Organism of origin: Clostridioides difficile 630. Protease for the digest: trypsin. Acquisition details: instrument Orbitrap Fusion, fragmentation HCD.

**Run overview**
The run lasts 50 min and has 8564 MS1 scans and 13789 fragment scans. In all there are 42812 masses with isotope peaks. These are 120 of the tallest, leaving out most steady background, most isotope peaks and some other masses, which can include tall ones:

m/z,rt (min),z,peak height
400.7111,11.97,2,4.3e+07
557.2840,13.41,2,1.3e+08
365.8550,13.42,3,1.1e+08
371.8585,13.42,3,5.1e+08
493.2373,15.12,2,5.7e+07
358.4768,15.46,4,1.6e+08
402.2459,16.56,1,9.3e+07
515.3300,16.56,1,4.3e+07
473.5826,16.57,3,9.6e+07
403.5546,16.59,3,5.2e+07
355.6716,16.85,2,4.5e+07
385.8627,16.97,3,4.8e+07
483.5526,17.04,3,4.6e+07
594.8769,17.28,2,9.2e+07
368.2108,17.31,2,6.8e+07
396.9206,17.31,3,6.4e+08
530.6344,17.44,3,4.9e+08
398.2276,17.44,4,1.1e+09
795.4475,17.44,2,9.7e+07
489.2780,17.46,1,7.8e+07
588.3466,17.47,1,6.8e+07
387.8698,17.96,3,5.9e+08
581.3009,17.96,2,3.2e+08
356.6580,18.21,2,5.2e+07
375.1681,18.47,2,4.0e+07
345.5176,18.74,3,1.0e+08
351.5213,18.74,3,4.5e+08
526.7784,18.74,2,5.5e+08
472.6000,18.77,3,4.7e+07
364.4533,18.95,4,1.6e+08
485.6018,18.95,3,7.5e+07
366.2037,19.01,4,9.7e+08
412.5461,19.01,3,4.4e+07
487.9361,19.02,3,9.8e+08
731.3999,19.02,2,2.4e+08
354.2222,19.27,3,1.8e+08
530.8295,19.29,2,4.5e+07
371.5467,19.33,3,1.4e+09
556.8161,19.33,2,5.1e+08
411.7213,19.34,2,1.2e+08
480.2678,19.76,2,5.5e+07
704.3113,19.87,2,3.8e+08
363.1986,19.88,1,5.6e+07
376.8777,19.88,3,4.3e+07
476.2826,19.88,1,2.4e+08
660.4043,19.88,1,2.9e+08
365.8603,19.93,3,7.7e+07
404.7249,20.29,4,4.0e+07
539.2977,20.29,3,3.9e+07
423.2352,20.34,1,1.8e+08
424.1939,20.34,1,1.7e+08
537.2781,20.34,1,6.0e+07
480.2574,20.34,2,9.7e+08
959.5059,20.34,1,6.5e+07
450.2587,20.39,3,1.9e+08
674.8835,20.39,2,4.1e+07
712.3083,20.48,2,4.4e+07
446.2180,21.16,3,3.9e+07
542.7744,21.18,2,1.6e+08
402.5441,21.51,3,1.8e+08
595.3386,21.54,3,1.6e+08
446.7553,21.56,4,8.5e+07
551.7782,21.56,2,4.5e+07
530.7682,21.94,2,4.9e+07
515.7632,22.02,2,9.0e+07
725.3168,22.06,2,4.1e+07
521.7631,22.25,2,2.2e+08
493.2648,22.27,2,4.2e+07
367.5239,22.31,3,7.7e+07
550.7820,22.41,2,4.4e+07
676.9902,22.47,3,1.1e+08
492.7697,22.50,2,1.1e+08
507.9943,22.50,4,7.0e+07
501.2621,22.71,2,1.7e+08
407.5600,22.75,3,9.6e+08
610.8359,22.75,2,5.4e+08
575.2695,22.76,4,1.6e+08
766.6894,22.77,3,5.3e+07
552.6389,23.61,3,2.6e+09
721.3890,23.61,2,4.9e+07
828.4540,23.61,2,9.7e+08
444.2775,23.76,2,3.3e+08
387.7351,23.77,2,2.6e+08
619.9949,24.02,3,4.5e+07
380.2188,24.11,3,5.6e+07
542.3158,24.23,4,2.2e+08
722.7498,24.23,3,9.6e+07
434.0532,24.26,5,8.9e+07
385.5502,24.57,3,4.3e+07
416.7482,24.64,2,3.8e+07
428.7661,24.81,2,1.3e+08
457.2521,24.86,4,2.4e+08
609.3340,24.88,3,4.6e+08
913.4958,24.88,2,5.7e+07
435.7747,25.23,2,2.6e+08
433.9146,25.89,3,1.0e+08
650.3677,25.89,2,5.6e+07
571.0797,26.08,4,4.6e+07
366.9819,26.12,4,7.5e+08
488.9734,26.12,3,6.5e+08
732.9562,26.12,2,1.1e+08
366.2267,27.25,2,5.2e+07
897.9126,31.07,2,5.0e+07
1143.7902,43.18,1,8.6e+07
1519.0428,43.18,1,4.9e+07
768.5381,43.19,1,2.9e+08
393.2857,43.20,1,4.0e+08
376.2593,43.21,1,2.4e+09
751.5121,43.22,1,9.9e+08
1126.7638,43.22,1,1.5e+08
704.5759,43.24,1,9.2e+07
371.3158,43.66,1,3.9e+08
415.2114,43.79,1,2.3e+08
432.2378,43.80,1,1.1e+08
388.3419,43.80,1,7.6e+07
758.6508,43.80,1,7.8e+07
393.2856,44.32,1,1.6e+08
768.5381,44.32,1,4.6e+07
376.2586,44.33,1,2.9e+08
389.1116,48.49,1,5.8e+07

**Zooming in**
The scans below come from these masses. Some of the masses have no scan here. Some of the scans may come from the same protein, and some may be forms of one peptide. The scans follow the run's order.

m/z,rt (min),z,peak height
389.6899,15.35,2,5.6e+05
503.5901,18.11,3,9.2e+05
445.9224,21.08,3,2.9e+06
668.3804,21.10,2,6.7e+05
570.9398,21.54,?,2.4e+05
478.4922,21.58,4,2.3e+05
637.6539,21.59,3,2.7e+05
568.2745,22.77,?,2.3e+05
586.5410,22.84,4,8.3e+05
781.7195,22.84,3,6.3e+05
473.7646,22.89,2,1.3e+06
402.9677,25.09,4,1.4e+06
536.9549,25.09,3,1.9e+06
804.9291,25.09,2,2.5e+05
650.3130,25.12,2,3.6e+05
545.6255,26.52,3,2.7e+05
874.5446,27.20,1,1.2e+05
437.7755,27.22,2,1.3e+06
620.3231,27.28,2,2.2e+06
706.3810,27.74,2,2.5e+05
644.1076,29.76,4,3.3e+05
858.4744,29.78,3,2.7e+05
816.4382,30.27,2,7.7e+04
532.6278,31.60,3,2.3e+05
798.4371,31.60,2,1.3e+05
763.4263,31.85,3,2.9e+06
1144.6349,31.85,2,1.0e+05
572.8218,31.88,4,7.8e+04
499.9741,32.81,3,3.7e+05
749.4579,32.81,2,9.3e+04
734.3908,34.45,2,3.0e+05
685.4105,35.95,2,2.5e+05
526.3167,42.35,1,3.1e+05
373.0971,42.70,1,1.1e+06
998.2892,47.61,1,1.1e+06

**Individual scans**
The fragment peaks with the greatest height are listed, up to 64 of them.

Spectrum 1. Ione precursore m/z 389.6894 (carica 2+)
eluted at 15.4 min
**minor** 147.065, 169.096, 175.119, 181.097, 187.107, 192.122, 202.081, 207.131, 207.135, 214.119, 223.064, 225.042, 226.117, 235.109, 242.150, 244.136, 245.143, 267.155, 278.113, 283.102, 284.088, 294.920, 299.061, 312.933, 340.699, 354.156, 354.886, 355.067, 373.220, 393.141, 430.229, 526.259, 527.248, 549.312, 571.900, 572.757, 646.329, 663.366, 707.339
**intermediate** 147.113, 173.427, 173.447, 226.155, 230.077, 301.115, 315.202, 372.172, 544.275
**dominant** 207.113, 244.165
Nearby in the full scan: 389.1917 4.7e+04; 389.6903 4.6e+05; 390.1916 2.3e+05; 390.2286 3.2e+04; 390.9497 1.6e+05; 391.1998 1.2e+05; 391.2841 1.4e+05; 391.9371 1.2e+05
Possible sequences:
- AYNDAPK (confidence 99%)
Assignments:
147.113,y1
169.096,AP internal
202.081,ND-CO internal
207.113,a2
226.155,y2-H2O
230.077,ND internal
235.109,b2
244.165,y2
278.113,YN internal
301.115,NDA internal
315.202,y3
393.141,YND internal
430.229,y4
526.259,y5-H2O
527.248,y5-NH3
544.275,y5
707.339,y6

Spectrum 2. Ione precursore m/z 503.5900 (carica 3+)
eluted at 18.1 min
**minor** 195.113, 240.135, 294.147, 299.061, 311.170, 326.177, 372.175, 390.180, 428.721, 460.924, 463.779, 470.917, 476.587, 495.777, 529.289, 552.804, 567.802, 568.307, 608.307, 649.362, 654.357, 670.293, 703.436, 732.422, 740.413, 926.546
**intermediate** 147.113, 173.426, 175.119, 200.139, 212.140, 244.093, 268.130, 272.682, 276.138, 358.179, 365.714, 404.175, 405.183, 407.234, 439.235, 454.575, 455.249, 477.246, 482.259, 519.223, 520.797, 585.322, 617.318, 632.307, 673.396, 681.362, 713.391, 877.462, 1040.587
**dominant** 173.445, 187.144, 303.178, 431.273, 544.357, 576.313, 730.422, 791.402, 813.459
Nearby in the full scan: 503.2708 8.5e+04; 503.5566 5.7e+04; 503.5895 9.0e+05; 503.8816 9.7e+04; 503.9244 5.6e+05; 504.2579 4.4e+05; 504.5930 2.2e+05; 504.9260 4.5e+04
Possible sequences:
- M(ox)KENIM(ox)GELKQR (confidence 99%)
Assignments:
175.119,y1
212.140,b2-CH4SO
244.093,EN internal
272.682,y4^2+
276.138,b2
303.178,y2
365.714,y6^2+
390.180,b6^2+
405.183,b3
407.234,y7-CH4SO^2+
431.273,y3
439.235,y7^2+
463.779,y8-CH4SO^2+
482.259,parent-CH4SO^3+
495.777,y8^2+
519.223,b4
520.797,y9-CH4SO^2+
544.357,y4
552.804,y9^2+
568.307,b5-CH4SO
585.322,y10-CH4SO^2+
608.307,y10-H2O^2+
617.318,y10^2+
632.307,b5
649.362,y11-CH4SO^2+
673.396,y5
681.362,y11^2+
713.391,y6-NH3
730.422,y6
813.459,y7-CH4SO
877.462,y7
926.546,y8-CH4SO
1040.587,y9-CH4SO

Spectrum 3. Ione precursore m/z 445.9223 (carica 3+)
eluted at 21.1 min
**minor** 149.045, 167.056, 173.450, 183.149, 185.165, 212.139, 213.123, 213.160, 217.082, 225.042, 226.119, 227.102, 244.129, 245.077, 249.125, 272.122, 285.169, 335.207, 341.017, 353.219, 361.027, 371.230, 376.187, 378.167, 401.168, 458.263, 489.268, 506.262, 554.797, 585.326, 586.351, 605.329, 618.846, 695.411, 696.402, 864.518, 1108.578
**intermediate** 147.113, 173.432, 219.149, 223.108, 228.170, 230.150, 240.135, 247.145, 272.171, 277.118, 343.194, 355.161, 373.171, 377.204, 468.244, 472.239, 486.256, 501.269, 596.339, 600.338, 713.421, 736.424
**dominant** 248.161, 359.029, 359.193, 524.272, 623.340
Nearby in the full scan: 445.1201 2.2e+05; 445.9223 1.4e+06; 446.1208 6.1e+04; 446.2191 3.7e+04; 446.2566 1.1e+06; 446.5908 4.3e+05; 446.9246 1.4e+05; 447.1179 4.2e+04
Possible sequences:
- VKDEKIVFETK (confidence 99%)
Assignments:
147.113,y1
185.165,IV-CO internal
213.160,IV internal
217.082,DE-CO internal
219.149,VF-CO internal
228.170,b2
230.150,y2-H2O
244.129,KD internal
245.077,DE internal
247.145,VF internal
248.161,y2
249.125,FE-CO internal
277.118,FE internal
343.194,b3
353.219,EKI-H2O internal
355.161,KDE-H2O internal
359.193,y3-H2O
371.230,EKI internal
373.171,KDE internal
376.187,VFE internal
377.204,y3
378.167,FET internal
472.239,b4
486.256,DEKI internal
489.268,IVFE internal
501.269,KDEK internal
506.262,y4-H2O
524.272,y4
554.797,y9^2+
600.338,b5
605.329,y5-H2O
618.846,y10^2+
623.340,y5
695.411,b6-H2O
713.421,b6
736.424,y6
864.518,y7

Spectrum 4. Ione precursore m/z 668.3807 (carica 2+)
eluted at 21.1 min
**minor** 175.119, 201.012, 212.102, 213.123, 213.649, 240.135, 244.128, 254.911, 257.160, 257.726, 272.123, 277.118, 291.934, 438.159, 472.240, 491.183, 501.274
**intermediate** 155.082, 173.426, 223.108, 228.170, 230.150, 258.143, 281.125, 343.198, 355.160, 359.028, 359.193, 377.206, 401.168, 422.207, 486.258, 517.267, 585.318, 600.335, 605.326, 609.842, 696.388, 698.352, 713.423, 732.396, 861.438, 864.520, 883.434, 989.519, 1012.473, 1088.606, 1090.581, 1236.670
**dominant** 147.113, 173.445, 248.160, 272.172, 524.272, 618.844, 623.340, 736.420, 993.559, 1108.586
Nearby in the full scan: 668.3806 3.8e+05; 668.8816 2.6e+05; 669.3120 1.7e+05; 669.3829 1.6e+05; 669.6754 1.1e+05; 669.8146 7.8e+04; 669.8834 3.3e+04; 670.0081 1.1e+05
Same neutral mass as scan 3, at another charge and at about the same time. Shared peaks include that scan's y1, y2, y3, y4, y5, y6, y7 and y10^2+.
Possible sequences:
- VKDEKIVFETK (confidence 99%)
Assignments:
147.113,y1
228.170,b2
230.150,y2-H2O
240.135,EK-H2O internal
244.128,KD internal
248.160,y2
258.143,EK internal
277.118,FE internal
343.198,b3
359.193,y3-H2O
377.206,y3
472.240,b4
486.258,DEKI internal
524.272,y4
600.335,b5
605.326,y5-H2O
609.842,y10-H2O^2+
618.844,y10^2+
623.340,y5
696.388,b6-NH3
713.423,b6
736.420,y6
864.520,y7
993.559,y8
1088.606,b9
1090.581,y9-H2O
1108.586,y9
1236.670,y10

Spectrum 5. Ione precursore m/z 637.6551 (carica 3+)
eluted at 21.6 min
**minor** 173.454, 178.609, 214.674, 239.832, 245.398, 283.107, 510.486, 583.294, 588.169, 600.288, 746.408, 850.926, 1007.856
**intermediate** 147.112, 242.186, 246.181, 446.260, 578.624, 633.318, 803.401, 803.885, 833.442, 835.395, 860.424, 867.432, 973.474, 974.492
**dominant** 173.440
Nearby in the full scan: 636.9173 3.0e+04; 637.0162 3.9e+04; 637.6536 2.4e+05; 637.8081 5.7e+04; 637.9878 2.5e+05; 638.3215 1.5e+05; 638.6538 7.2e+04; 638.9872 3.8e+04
Possible sequences:
- LKEM(ox)DIKLEM(ox)SDEAVK (confidence 90%)
Assignments:
147.112,y1
242.186,b2
246.181,y2
446.260,y4
583.294,y10^2+
835.395,y14^2+

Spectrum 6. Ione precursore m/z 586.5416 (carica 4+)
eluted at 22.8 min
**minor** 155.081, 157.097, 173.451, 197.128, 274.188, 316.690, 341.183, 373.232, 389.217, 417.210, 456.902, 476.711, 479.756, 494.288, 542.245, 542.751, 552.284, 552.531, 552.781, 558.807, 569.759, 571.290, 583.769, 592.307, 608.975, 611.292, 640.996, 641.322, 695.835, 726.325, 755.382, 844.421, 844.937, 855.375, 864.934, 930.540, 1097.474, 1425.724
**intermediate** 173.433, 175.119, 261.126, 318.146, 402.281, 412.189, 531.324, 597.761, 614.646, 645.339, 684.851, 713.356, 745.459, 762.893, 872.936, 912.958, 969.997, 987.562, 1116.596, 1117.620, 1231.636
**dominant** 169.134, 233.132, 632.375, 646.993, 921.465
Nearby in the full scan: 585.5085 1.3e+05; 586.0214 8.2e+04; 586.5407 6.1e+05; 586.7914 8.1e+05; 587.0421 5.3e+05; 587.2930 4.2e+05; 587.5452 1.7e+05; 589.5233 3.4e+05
Possible sequences:
- M(ox)IGSPPGYVGHDEGGQLTEKVR (confidence 99%)
Assignments:
155.081,PG internal
157.097,VG internal
175.119,y1
197.128,b2-CH4SO
233.132,a2
261.126,b2
274.188,y2
316.690,y5^2+
318.146,b3
341.183,b4-CH4SO
373.232,y6^2+
402.281,y3
456.902,y12^3+
494.288,y9^2+
531.324,y4
558.807,y10^2+
571.290,PPGYVG internal
592.307,b7-CH4SO
611.292,PGYVGH internal
614.646,y17^3+
632.375,y5
646.993,y18^3+
684.851,y12^2+
713.356,y13^2+
745.459,y6
762.893,y14^2+
844.421,y15^2+
872.936,y16^2+
912.958,y17-NH3^2+
921.465,y17^2+
930.540,y8
969.997,y18^2+
987.562,y9
1116.596,y10
1231.636,y11
1425.724,y13

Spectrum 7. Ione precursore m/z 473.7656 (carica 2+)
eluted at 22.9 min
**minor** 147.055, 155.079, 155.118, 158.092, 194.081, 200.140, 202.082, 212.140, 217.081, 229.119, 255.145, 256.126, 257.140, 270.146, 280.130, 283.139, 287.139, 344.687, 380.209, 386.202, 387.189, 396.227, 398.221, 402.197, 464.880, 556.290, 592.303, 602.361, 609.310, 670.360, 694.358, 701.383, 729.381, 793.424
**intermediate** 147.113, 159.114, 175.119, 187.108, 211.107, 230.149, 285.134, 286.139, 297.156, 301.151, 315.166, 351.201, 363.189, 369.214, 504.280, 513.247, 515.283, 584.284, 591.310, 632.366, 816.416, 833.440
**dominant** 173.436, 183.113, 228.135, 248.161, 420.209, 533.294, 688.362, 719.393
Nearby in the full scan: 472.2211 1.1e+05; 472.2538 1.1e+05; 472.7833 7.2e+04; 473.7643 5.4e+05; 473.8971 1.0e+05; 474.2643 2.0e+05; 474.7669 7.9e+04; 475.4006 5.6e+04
Possible sequences:
- LNSVLGDTK (confidence 99%)
Assignments:
147.113,y1
159.114,SV-CO internal
187.108,SV internal
200.140,a2
202.082,NS internal
211.107,b2-NH3
217.081,DT internal
228.135,b2
230.149,y2-H2O
248.161,y2
283.139,NSV-H2O internal
286.139,LGD internal
297.156,b3-H2O
301.151,NSV internal
315.166,b3
363.189,y3
387.189,LGDT internal
396.227,b4-H2O
402.197,y4-H2O
420.209,y4
515.283,y5-H2O
533.294,y5
632.366,y6
701.383,y7-H2O
719.393,y7
816.416,y8-NH3
833.440,y8

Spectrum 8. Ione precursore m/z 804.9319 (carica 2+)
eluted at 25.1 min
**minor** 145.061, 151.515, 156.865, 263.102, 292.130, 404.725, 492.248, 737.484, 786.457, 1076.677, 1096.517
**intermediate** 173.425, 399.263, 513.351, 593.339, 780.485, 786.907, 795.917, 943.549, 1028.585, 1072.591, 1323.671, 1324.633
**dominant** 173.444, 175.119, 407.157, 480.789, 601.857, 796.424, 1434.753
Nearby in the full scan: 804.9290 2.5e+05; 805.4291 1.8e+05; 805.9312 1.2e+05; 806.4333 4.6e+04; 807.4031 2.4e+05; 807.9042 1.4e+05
Possible sequences:
- SGFDLEYGARPLKR (confidence 99%)
Assignments:
145.061,b2
175.119,y1
263.102,FD internal
292.130,b3
399.263,y7^2+
407.157,b4
480.789,y8^2+
513.351,y4
593.339,y10-NH3^2+
601.857,y10^2+
780.485,y7-NH3
795.917,parent-H2O^2+
796.424,parent-NH3^2+
943.549,y8-NH3
1072.591,y9-NH3
1096.517,b10
1434.753,b13

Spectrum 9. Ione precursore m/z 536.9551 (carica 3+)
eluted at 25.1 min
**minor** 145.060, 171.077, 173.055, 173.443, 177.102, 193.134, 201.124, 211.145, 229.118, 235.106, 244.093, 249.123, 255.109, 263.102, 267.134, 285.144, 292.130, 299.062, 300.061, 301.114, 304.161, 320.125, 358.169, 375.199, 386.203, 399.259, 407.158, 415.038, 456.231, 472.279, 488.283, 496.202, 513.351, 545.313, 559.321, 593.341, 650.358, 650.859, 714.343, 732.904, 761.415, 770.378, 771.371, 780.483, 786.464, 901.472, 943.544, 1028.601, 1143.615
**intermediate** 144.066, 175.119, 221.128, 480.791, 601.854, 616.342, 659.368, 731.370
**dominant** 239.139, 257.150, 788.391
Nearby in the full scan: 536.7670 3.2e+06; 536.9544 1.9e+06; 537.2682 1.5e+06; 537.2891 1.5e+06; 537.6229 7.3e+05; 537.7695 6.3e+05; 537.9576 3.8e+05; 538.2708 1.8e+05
Same neutral mass as scan 8, in a different charge state and at about the same time. Recurring here: that scan's b2, b3, b4, y1, y4, y7^2+, y8^2+ and y10^2+.
Possible sequences:
- SGFDLEYGARPLKR (confidence 99%)
Assignments:
145.060,b2
175.119,y1
292.130,b3
320.125,GFD internal
399.259,y7^2+
407.158,b4
472.279,y8-NH3^2+
480.791,y8^2+
513.351,y4
545.313,y9^2+
593.341,y10-NH3^2+
601.854,y10^2+
650.358,y11-H2O^2+
650.859,y11-NH3^2+
659.368,y11^2+
732.904,y12^2+
761.415,y13^2+
780.483,y7-NH3
943.544,y8-NH3

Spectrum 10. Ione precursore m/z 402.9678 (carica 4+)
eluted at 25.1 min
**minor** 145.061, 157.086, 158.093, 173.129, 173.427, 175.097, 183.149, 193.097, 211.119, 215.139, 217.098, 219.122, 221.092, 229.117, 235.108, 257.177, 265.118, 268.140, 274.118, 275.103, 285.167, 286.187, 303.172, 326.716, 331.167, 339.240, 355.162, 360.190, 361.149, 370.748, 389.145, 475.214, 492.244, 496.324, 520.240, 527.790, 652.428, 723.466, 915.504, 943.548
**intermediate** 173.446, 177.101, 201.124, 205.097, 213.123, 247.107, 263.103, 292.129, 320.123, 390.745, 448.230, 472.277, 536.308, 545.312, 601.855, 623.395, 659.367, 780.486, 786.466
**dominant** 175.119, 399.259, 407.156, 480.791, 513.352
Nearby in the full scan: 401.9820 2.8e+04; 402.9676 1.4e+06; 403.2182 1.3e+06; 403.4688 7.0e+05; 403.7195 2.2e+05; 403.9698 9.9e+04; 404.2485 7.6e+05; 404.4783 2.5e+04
Same neutral mass as scan 9, in a different charge state and at about the same time. Recurring here: scan 9's b4, y1, y4, y7^2+, y8^2+, y9^2+, y10^2+ and y11^2+.
Possible sequences:
- SGFDLEYGARPLKR (confidence 99%)
Assignments:
145.061,b2
158.093,y1-NH3
175.119,y1
177.101,GF-CO internal
193.097,YG-CO internal
201.124,DL-CO internal
205.097,GF internal
221.092,YG internal
229.117,DL internal
235.108,FD-CO internal
257.177,y4^2+
263.103,FD internal
274.118,b3-H2O
285.167,GAR internal
286.187,y2-NH3
292.129,b3
320.123,GFD internal
326.716,y5-NH3^2+
339.240,PLK internal
370.748,y6^2+
389.145,b4-H2O
390.745,y7-NH3^2+
399.259,y7^2+
407.156,b4
448.230,YGAR internal
472.277,y8-NH3^2+
480.791,y8^2+
492.244,a5
496.324,y4-NH3
513.352,y4
520.240,b5
536.308,y9-H2O^2+
545.312,y9^2+
601.855,y10^2+
652.428,y5-NH3
659.367,y11^2+
723.466,y6-NH3
780.486,y7-NH3
943.548,y8-NH3

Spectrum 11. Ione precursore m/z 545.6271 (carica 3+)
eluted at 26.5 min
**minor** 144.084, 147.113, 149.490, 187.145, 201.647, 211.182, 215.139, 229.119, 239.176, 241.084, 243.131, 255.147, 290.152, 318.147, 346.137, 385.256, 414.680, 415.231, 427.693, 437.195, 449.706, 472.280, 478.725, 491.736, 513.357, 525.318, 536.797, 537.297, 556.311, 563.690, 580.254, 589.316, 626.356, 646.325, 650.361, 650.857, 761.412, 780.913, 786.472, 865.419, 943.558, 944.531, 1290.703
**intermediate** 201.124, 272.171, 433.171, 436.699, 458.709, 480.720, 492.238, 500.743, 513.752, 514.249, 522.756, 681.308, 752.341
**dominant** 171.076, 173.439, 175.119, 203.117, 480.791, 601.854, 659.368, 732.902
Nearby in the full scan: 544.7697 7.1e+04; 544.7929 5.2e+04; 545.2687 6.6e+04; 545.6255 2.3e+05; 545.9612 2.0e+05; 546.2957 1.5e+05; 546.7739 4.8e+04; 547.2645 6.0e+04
Compared with scan 8, this peptide measures about 26.01 Da heavier. Recurring here: scan 8's y1, y4, y8^2+ and y10^2+. Shifted by that mass: scan 8's b2 to 171.076, b3 to 318.147, b4 to 433.171.
Possible sequences:
- (+26)-SGFDLEYGARPLKR (confidence 85%)
- something else (confidence 15%)
Assignments:
171.076,b2
175.119,y1
201.124,DL-CO internal
229.119,DL internal
290.152,a3
318.147,b3
433.171,b4
472.280,y8-NH3^2+
480.791,y8^2+
513.357,y4
536.797,y9-NH3^2+
537.297,y9-NH3^2+ isotope
601.854,y10^2+
650.361,y11-H2O^2+
650.857,y11-NH3^2+
659.368,y11^2+
732.902,y12^2+
761.412,y13^2+

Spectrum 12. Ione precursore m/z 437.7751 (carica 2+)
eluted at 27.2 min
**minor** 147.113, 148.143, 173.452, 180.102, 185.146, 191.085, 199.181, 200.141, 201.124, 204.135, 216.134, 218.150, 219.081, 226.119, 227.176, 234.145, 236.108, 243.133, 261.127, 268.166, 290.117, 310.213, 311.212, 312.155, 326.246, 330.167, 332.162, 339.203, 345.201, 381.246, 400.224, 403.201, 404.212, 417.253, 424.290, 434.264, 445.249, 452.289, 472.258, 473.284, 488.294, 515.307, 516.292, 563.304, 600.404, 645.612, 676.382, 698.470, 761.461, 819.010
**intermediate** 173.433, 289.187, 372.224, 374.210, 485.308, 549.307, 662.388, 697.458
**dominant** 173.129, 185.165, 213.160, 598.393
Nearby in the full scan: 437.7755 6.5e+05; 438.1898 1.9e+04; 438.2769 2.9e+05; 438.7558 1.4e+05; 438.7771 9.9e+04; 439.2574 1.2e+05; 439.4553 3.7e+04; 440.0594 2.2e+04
Possible sequences:
- IVLLM(ox)AAK (confidence 99%)
Assignments:
147.113,y1
185.165,a2
200.141,y2-H2O
201.124,y2-NH3
213.160,b2
218.150,y2
289.187,y3
290.117,M(ox)AA internal
326.246,b3
332.162,LM(ox)A internal
372.224,y4-CH4SO
374.210,LLM(ox) internal
403.201,LM(ox)AA internal
445.249,LLM(ox)A internal
485.308,y5-CH4SO
549.307,y5
598.393,y6-CH4SO
662.388,y6
697.458,y7-CH4SO
761.461,y7

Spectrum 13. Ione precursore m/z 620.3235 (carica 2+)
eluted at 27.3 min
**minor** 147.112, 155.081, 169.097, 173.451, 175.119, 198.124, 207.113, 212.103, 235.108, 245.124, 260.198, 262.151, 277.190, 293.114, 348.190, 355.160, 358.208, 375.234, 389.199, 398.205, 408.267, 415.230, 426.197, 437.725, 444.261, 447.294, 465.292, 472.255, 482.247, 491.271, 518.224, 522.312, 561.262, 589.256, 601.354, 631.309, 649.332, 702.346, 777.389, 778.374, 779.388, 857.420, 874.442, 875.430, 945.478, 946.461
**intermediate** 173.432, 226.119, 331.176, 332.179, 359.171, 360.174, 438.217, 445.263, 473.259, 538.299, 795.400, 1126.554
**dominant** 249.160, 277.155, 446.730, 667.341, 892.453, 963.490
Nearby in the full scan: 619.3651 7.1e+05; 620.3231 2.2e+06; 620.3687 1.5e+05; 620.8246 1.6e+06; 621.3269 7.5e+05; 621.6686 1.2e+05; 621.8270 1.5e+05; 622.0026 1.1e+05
Possible sequences:
- IYAPQEYLSR (confidence 85%)
- LYAPQEYLSR (confidence 10%)
Mass alone cannot separate the I and L versions.
Assignments (top candidate):
169.097,AP internal
175.119,y1
198.124,PQ-CO internal
207.113,YA-CO internal
226.119,PQ internal
235.108,YA internal
245.124,y2-NH3
249.160,a2
262.151,y2
277.155,b2
293.114,EY internal
348.190,b3
355.160,PQE internal
358.208,y3-NH3
375.234,y3
389.199,y6-H2O^2+
398.205,y6^2+
426.197,APQE internal
437.725,y7-H2O^2+
438.217,y7-NH3^2+
446.730,y7^2+
482.247,y8^2+
518.224,PQEY internal
538.299,y4
631.309,PQEYL internal
649.332,y5-H2O
667.341,y5
702.346,b6
777.389,y6-H2O
778.374,y6-NH3
795.400,y6
874.442,y7-H2O
875.430,y7-NH3
892.453,y7
945.478,y8-H2O
946.461,y8-NH3
963.490,y8
1126.554,y9

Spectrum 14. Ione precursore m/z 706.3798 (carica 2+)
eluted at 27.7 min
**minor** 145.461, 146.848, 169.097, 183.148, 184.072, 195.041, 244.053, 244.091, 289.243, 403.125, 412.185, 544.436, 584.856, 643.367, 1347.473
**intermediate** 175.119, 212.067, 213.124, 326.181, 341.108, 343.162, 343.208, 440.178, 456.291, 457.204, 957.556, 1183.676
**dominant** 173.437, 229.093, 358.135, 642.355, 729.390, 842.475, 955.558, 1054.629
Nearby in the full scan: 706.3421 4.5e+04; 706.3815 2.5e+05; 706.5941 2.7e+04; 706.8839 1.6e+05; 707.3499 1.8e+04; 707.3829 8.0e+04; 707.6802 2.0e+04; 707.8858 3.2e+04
Possible sequences:
- NNEVILSGEIPAR (confidence 99%)
Assignments:
169.097,PA internal
175.119,y1
212.067,b2-NH3
229.093,b2
244.091,NE internal
326.181,y3-NH3
341.108,b3-NH3
343.162,NEV internal
343.208,y3
358.135,b3
440.178,b4-NH3
456.291,y4
457.204,b4
642.355,y6
729.390,y7
842.475,y8
955.558,y9
1054.629,y10
1183.676,y11

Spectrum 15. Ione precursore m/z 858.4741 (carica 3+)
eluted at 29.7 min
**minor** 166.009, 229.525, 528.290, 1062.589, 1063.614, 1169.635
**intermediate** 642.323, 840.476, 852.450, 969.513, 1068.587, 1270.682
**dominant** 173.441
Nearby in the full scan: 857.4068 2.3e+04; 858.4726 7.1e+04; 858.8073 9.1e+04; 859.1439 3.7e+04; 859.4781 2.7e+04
Possible sequences:
- ERIENPLPLLQTTVEPSKPQQR (confidence 90%)
Assignments:
528.290,y4
642.323,b5
840.476,y7
852.450,b7
969.513,y8
1062.589,b9
1068.587,y9
1169.635,y10
1270.682,y11

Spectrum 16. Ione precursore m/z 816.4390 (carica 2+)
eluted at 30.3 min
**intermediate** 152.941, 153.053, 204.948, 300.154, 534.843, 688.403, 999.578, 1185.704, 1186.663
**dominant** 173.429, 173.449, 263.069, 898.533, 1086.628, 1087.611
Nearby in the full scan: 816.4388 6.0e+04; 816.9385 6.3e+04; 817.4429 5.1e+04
Possible sequences:
- AIDM(ox)VSTPIVIEATR (confidence 90%)
Assignments:
300.154,b3
688.403,y6
898.533,y8
999.578,y9
1086.628,y10
1185.704,y11

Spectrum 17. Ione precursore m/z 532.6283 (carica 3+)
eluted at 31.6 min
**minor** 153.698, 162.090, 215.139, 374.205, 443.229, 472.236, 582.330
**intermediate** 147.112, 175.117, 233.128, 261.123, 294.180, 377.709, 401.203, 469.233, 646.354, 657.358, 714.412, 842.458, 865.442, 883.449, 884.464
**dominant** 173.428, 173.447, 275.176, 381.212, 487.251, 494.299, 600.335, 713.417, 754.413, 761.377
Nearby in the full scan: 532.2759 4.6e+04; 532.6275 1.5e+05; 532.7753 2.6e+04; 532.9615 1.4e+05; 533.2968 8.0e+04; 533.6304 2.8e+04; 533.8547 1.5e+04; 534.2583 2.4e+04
Possible sequences:
- KAGTELLEPYLSFK (confidence 99%)
Assignments:
147.112,y1
233.128,PY-CO internal
261.123,PY internal
294.180,y2
374.205,PYL internal
377.709,y6^2+
381.212,y3
401.203,GTEL internal
487.251,b5
494.299,y4
600.335,b6
657.358,y5
713.417,b7
754.413,y6
842.458,b8
865.442,y7-H2O
883.449,y7

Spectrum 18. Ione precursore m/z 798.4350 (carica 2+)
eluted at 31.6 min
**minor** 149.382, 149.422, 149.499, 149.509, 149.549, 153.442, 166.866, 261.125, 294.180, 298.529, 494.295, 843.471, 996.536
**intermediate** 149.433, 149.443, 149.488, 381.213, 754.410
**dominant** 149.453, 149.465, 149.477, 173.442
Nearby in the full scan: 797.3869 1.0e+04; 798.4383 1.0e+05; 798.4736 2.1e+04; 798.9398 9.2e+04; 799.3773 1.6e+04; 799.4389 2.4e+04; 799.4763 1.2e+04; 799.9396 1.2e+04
The same neutral mass as scan 17, at another charge and at about the same time. Shared peaks include that scan's y2, y3, y4 and y6.
Possible sequences:
- KAGTELLEPYLSFK (confidence 90%)
Assignments:
294.180,y2
381.213,y3
494.295,y4
754.410,y6
996.536,y8

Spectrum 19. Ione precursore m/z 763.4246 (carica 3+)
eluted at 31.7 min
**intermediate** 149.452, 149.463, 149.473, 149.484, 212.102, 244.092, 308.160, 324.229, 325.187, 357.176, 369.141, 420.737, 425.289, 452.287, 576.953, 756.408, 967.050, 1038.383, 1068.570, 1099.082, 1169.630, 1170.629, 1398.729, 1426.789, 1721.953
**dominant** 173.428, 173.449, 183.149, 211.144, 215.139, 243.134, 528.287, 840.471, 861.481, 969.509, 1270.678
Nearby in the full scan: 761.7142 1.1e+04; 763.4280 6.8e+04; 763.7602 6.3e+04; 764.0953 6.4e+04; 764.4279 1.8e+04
Relative to scan 15, the neutral mass is about 285.15 Da lighter. Recurring here: that scan's y4, y7, y8, y9, y10 and y11. Moved by the same mass: scan 15's b5 to 357.176 (b3 here).
Possible sequences:
- IENPLPLLQTTVEPSKPQQR (confidence 99%)
Assignments:
183.149,PL-CO internal
211.144,PL internal
212.102,NP internal
215.139,a2
243.134,b2
244.092,EN internal
324.229,LPL internal
325.187,NPL internal
357.176,b3
420.737,y7^2+
452.287,PLLQ internal
528.287,y4
756.408,y13^2+
840.471,y7
861.481,y15^2+
969.509,y8
1068.570,y9
1169.630,y10
1170.629,y10 isotope
1270.678,y11
1398.729,y12
1721.953,y15

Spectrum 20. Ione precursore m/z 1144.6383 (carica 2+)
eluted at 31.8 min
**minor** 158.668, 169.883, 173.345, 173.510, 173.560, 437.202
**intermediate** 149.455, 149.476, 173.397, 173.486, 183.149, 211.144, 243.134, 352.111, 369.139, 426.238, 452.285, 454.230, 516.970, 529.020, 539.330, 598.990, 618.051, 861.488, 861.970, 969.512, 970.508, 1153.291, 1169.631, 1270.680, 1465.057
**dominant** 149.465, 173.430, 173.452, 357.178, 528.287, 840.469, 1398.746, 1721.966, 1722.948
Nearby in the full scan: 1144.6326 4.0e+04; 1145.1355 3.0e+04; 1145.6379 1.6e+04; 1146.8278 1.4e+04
Same neutral mass as scan 19, at another charge and at about the same time. The peaks in common include scan 19's y4, y7, y8, y10, y11, y12, y15 and y15^2+.
Possible sequences:
- IENPLPLLQTTVEPSKPQQR (confidence 99%)
Assignments:
243.134,b2
357.178,b3
426.238,a4
437.202,b4-NH3
452.285,PLLQ internal
454.230,b4
528.287,y4
840.469,y7
861.488,y15^2+
969.512,y8
970.508,y8 isotope
1169.631,y10
1270.680,y11
1398.746,y12
1721.966,y15

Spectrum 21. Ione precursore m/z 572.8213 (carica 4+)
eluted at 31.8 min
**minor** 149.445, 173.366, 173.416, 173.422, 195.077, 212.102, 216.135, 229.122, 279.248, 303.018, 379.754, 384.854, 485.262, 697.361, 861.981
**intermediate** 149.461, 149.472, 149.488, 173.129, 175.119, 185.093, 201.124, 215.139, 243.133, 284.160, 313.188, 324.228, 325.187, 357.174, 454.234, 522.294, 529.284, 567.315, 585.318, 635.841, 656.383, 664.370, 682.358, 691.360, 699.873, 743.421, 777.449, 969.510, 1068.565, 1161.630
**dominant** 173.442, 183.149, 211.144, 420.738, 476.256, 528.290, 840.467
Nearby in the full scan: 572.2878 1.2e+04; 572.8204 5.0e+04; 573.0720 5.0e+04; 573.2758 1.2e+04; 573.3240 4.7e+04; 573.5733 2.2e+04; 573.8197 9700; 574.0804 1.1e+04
The same neutral mass as scan 19, at another charge and at about the same time. Recurring here: scan 19's b2, b3, y4, y7, y7^2+, y8 and y9.
Possible sequences:
- IENPLPLLQTTVEPSKPQQR (confidence 99%)
Assignments:
173.129,TV-CO internal
175.119,y1
183.149,PL-CO internal
185.093,PS internal
201.124,TV internal
211.144,PL internal
212.102,NP internal
215.139,a2
216.135,SK internal
243.133,b2
313.188,PSK internal
324.228,LPL internal
325.187,NPL internal
357.174,b3
420.738,y7^2+
454.234,b4
476.256,y8-H2O^2+
485.262,y8^2+
528.290,y4
567.315,b5
585.318,y10^2+
635.841,y11^2+
656.383,y5
664.370,b6
691.360,y12-NH3^2+
699.873,y12^2+
743.421,y6
777.449,b7
840.467,y7
969.510,y8
1068.565,y9

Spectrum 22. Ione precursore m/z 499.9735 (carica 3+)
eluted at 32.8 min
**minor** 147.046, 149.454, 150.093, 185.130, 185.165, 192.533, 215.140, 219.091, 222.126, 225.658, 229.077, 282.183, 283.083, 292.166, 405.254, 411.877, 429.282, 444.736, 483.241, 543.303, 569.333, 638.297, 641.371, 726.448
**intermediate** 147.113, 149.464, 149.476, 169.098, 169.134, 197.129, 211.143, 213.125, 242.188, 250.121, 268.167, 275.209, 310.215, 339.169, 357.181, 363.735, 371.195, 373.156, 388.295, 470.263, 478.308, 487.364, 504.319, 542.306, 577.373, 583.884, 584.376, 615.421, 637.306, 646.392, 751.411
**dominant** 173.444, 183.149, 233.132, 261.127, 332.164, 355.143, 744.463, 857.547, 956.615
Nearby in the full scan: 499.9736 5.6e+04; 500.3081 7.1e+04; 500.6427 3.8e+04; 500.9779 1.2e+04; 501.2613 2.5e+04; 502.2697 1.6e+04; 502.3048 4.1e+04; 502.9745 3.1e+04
Possible sequences:
- M(ox)LAPIVLEQVLKK (confidence 99%)
Assignments:
147.113,y1
197.129,b2-CH4SO
233.132,a2
261.127,b2
268.167,b3-CH4SO
275.209,y2
282.183,LAP internal
310.215,PIV internal
332.164,b3
363.735,y6-H2O^2+
371.195,LEQ internal
388.295,y3
429.282,y7^2+
470.263,VLEQ internal
478.308,b5-CH4SO
487.364,y4
542.306,b5
577.373,b6-CH4SO
583.884,y10^2+
615.421,y5
641.371,b6
726.448,y6-H2O
744.463,y6
857.547,y7
956.615,y8

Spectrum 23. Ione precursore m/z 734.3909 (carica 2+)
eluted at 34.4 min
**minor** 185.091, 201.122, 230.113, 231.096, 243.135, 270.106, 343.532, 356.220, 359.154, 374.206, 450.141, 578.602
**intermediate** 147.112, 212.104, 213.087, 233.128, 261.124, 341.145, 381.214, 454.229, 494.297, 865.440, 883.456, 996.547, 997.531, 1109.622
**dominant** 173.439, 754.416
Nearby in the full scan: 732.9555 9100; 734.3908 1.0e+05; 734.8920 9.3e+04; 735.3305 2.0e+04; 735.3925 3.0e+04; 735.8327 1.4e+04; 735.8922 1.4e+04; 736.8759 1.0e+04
Compared with scan 18, this peptide measures about 128.09 Da lighter. Shared peaks include that scan's y3, y4, y6 and y8.
Possible sequences:
- AGTELLEPYLSFK (confidence 99%)
Assignments:
147.112,y1
201.122,LS internal
212.104,b3-H2O
213.087,TE-H2O internal
230.113,b3
231.096,TE internal
233.128,PY-CO internal
243.135,EL internal
261.124,PY internal
341.145,b4-H2O
356.220,ELL internal
359.154,b4
374.206,PYL internal
381.214,y3
454.229,b5-H2O
494.297,y4
754.416,y6
865.440,y7-H2O
883.456,y7
996.547,y8
1109.622,y9

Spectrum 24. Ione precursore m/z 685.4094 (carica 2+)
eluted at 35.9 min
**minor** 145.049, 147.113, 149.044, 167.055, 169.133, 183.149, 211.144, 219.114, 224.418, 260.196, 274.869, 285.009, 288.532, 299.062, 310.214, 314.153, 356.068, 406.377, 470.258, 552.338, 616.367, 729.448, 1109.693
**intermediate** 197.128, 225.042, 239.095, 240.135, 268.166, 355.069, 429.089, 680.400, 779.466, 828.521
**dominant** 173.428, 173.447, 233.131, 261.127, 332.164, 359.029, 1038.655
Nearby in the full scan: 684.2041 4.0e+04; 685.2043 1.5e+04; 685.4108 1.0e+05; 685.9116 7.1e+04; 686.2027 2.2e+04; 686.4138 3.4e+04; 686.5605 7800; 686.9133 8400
Against scan 22, the neutral mass is about 128.09 Da lighter. The peaks in common include that scan's b2, b3 and y1. Moved by the same mass: that scan's y3 to 260.196 (y2 here), y6 to 616.367 (y5 here), y7 to 729.448 (y6 here), y8 to 828.521 (y7 here).
Possible sequences:
- M(ox)LAPIVLEQVLK (confidence 99%)
Assignments:
147.113,y1
197.128,b2-CH4SO
233.131,a2
260.196,y2
261.127,b2
268.166,b3-CH4SO
310.214,PIV internal
314.153,b3-H2O
332.164,b3
470.258,VLEQ internal
552.338,PIVLE internal
616.367,y5
680.400,PIVLEQ internal
729.448,y6
828.521,y7
1038.655,y9
1109.693,y10

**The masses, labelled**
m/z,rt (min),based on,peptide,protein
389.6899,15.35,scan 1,AYNDAPK,tetM
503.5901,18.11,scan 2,M(ox)KENIM(ox)GELKQR,clpC
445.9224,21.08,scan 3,VKDEKIVFETK,clpC
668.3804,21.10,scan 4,VKDEKIVFETK,clpC
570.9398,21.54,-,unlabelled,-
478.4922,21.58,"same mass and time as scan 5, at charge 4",LKEM(ox)DIKLEM(ox)SDEAVK,clpC
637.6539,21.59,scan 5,LKEM(ox)DIKLEM(ox)SDEAVK,clpC
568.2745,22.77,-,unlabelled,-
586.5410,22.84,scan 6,M(ox)IGSPPGYVGHDEGGQLTEKVR,clpC
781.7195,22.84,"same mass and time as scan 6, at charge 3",M(ox)IGSPPGYVGHDEGGQLTEKVR,clpC
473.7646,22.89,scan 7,LNSVLGDTK,tetM
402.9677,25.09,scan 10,SGFDLEYGARPLKR,clpC
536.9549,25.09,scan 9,SGFDLEYGARPLKR,clpC
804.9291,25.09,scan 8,SGFDLEYGARPLKR,clpC
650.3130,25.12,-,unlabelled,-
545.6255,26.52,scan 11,(+26)-SGFDLEYGARPLKR,clpC
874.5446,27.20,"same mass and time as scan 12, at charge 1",IVLLM(ox)AAK,clpC
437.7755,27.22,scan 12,IVLLM(ox)AAK,clpC
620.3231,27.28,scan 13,IYAPQEYLSR,tetM
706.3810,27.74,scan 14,NNEVILSGEIPAR,tetM
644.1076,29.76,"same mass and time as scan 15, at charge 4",ERIENPLPLLQTTVEPSKPQQR,tetM
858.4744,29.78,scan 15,ERIENPLPLLQTTVEPSKPQQR,tetM
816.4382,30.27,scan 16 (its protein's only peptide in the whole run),AIDM(ox)VSTPIVIEATR,"Transcription antiterminator, PTS operon regulator (Q18D25) (rests on one peptide)"
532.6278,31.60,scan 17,KAGTELLEPYLSFK,tetM
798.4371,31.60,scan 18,KAGTELLEPYLSFK,tetM
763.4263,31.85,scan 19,IENPLPLLQTTVEPSKPQQR,tetM
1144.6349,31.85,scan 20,IENPLPLLQTTVEPSKPQQR,tetM
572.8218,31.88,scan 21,IENPLPLLQTTVEPSKPQQR,tetM
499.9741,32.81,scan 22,M(ox)LAPIVLEQVLKK,tetM
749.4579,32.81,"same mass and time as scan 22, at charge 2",M(ox)LAPIVLEQVLKK,tetM
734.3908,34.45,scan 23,AGTELLEPYLSFK,tetM
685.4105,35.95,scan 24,M(ox)LAPIVLEQVLK,tetM
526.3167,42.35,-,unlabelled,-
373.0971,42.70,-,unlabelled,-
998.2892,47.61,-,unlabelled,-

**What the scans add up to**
- Scans 1, 7, 13, 14, 15, 17, 18, 19, 20, 21, 22, 23 and 24: 10 peptides of Tetracycline resistance protein Tn5397 (tetM, Q188V1). These scans cover residues 323-331, 337-358, 518-560 and 572-584 of its 639 residues.
- Scans 2, 3, 4, 5, 6, 8, 9, 10, 11 and 12: 6 peptides of Class III stress response-related ATPase, AAA+ superfamily (clpC, Q18CA9). These scans cover residues 591-612, 694-705, 731-738, 743-758, 763-776 and 805-815 of its 815 residues.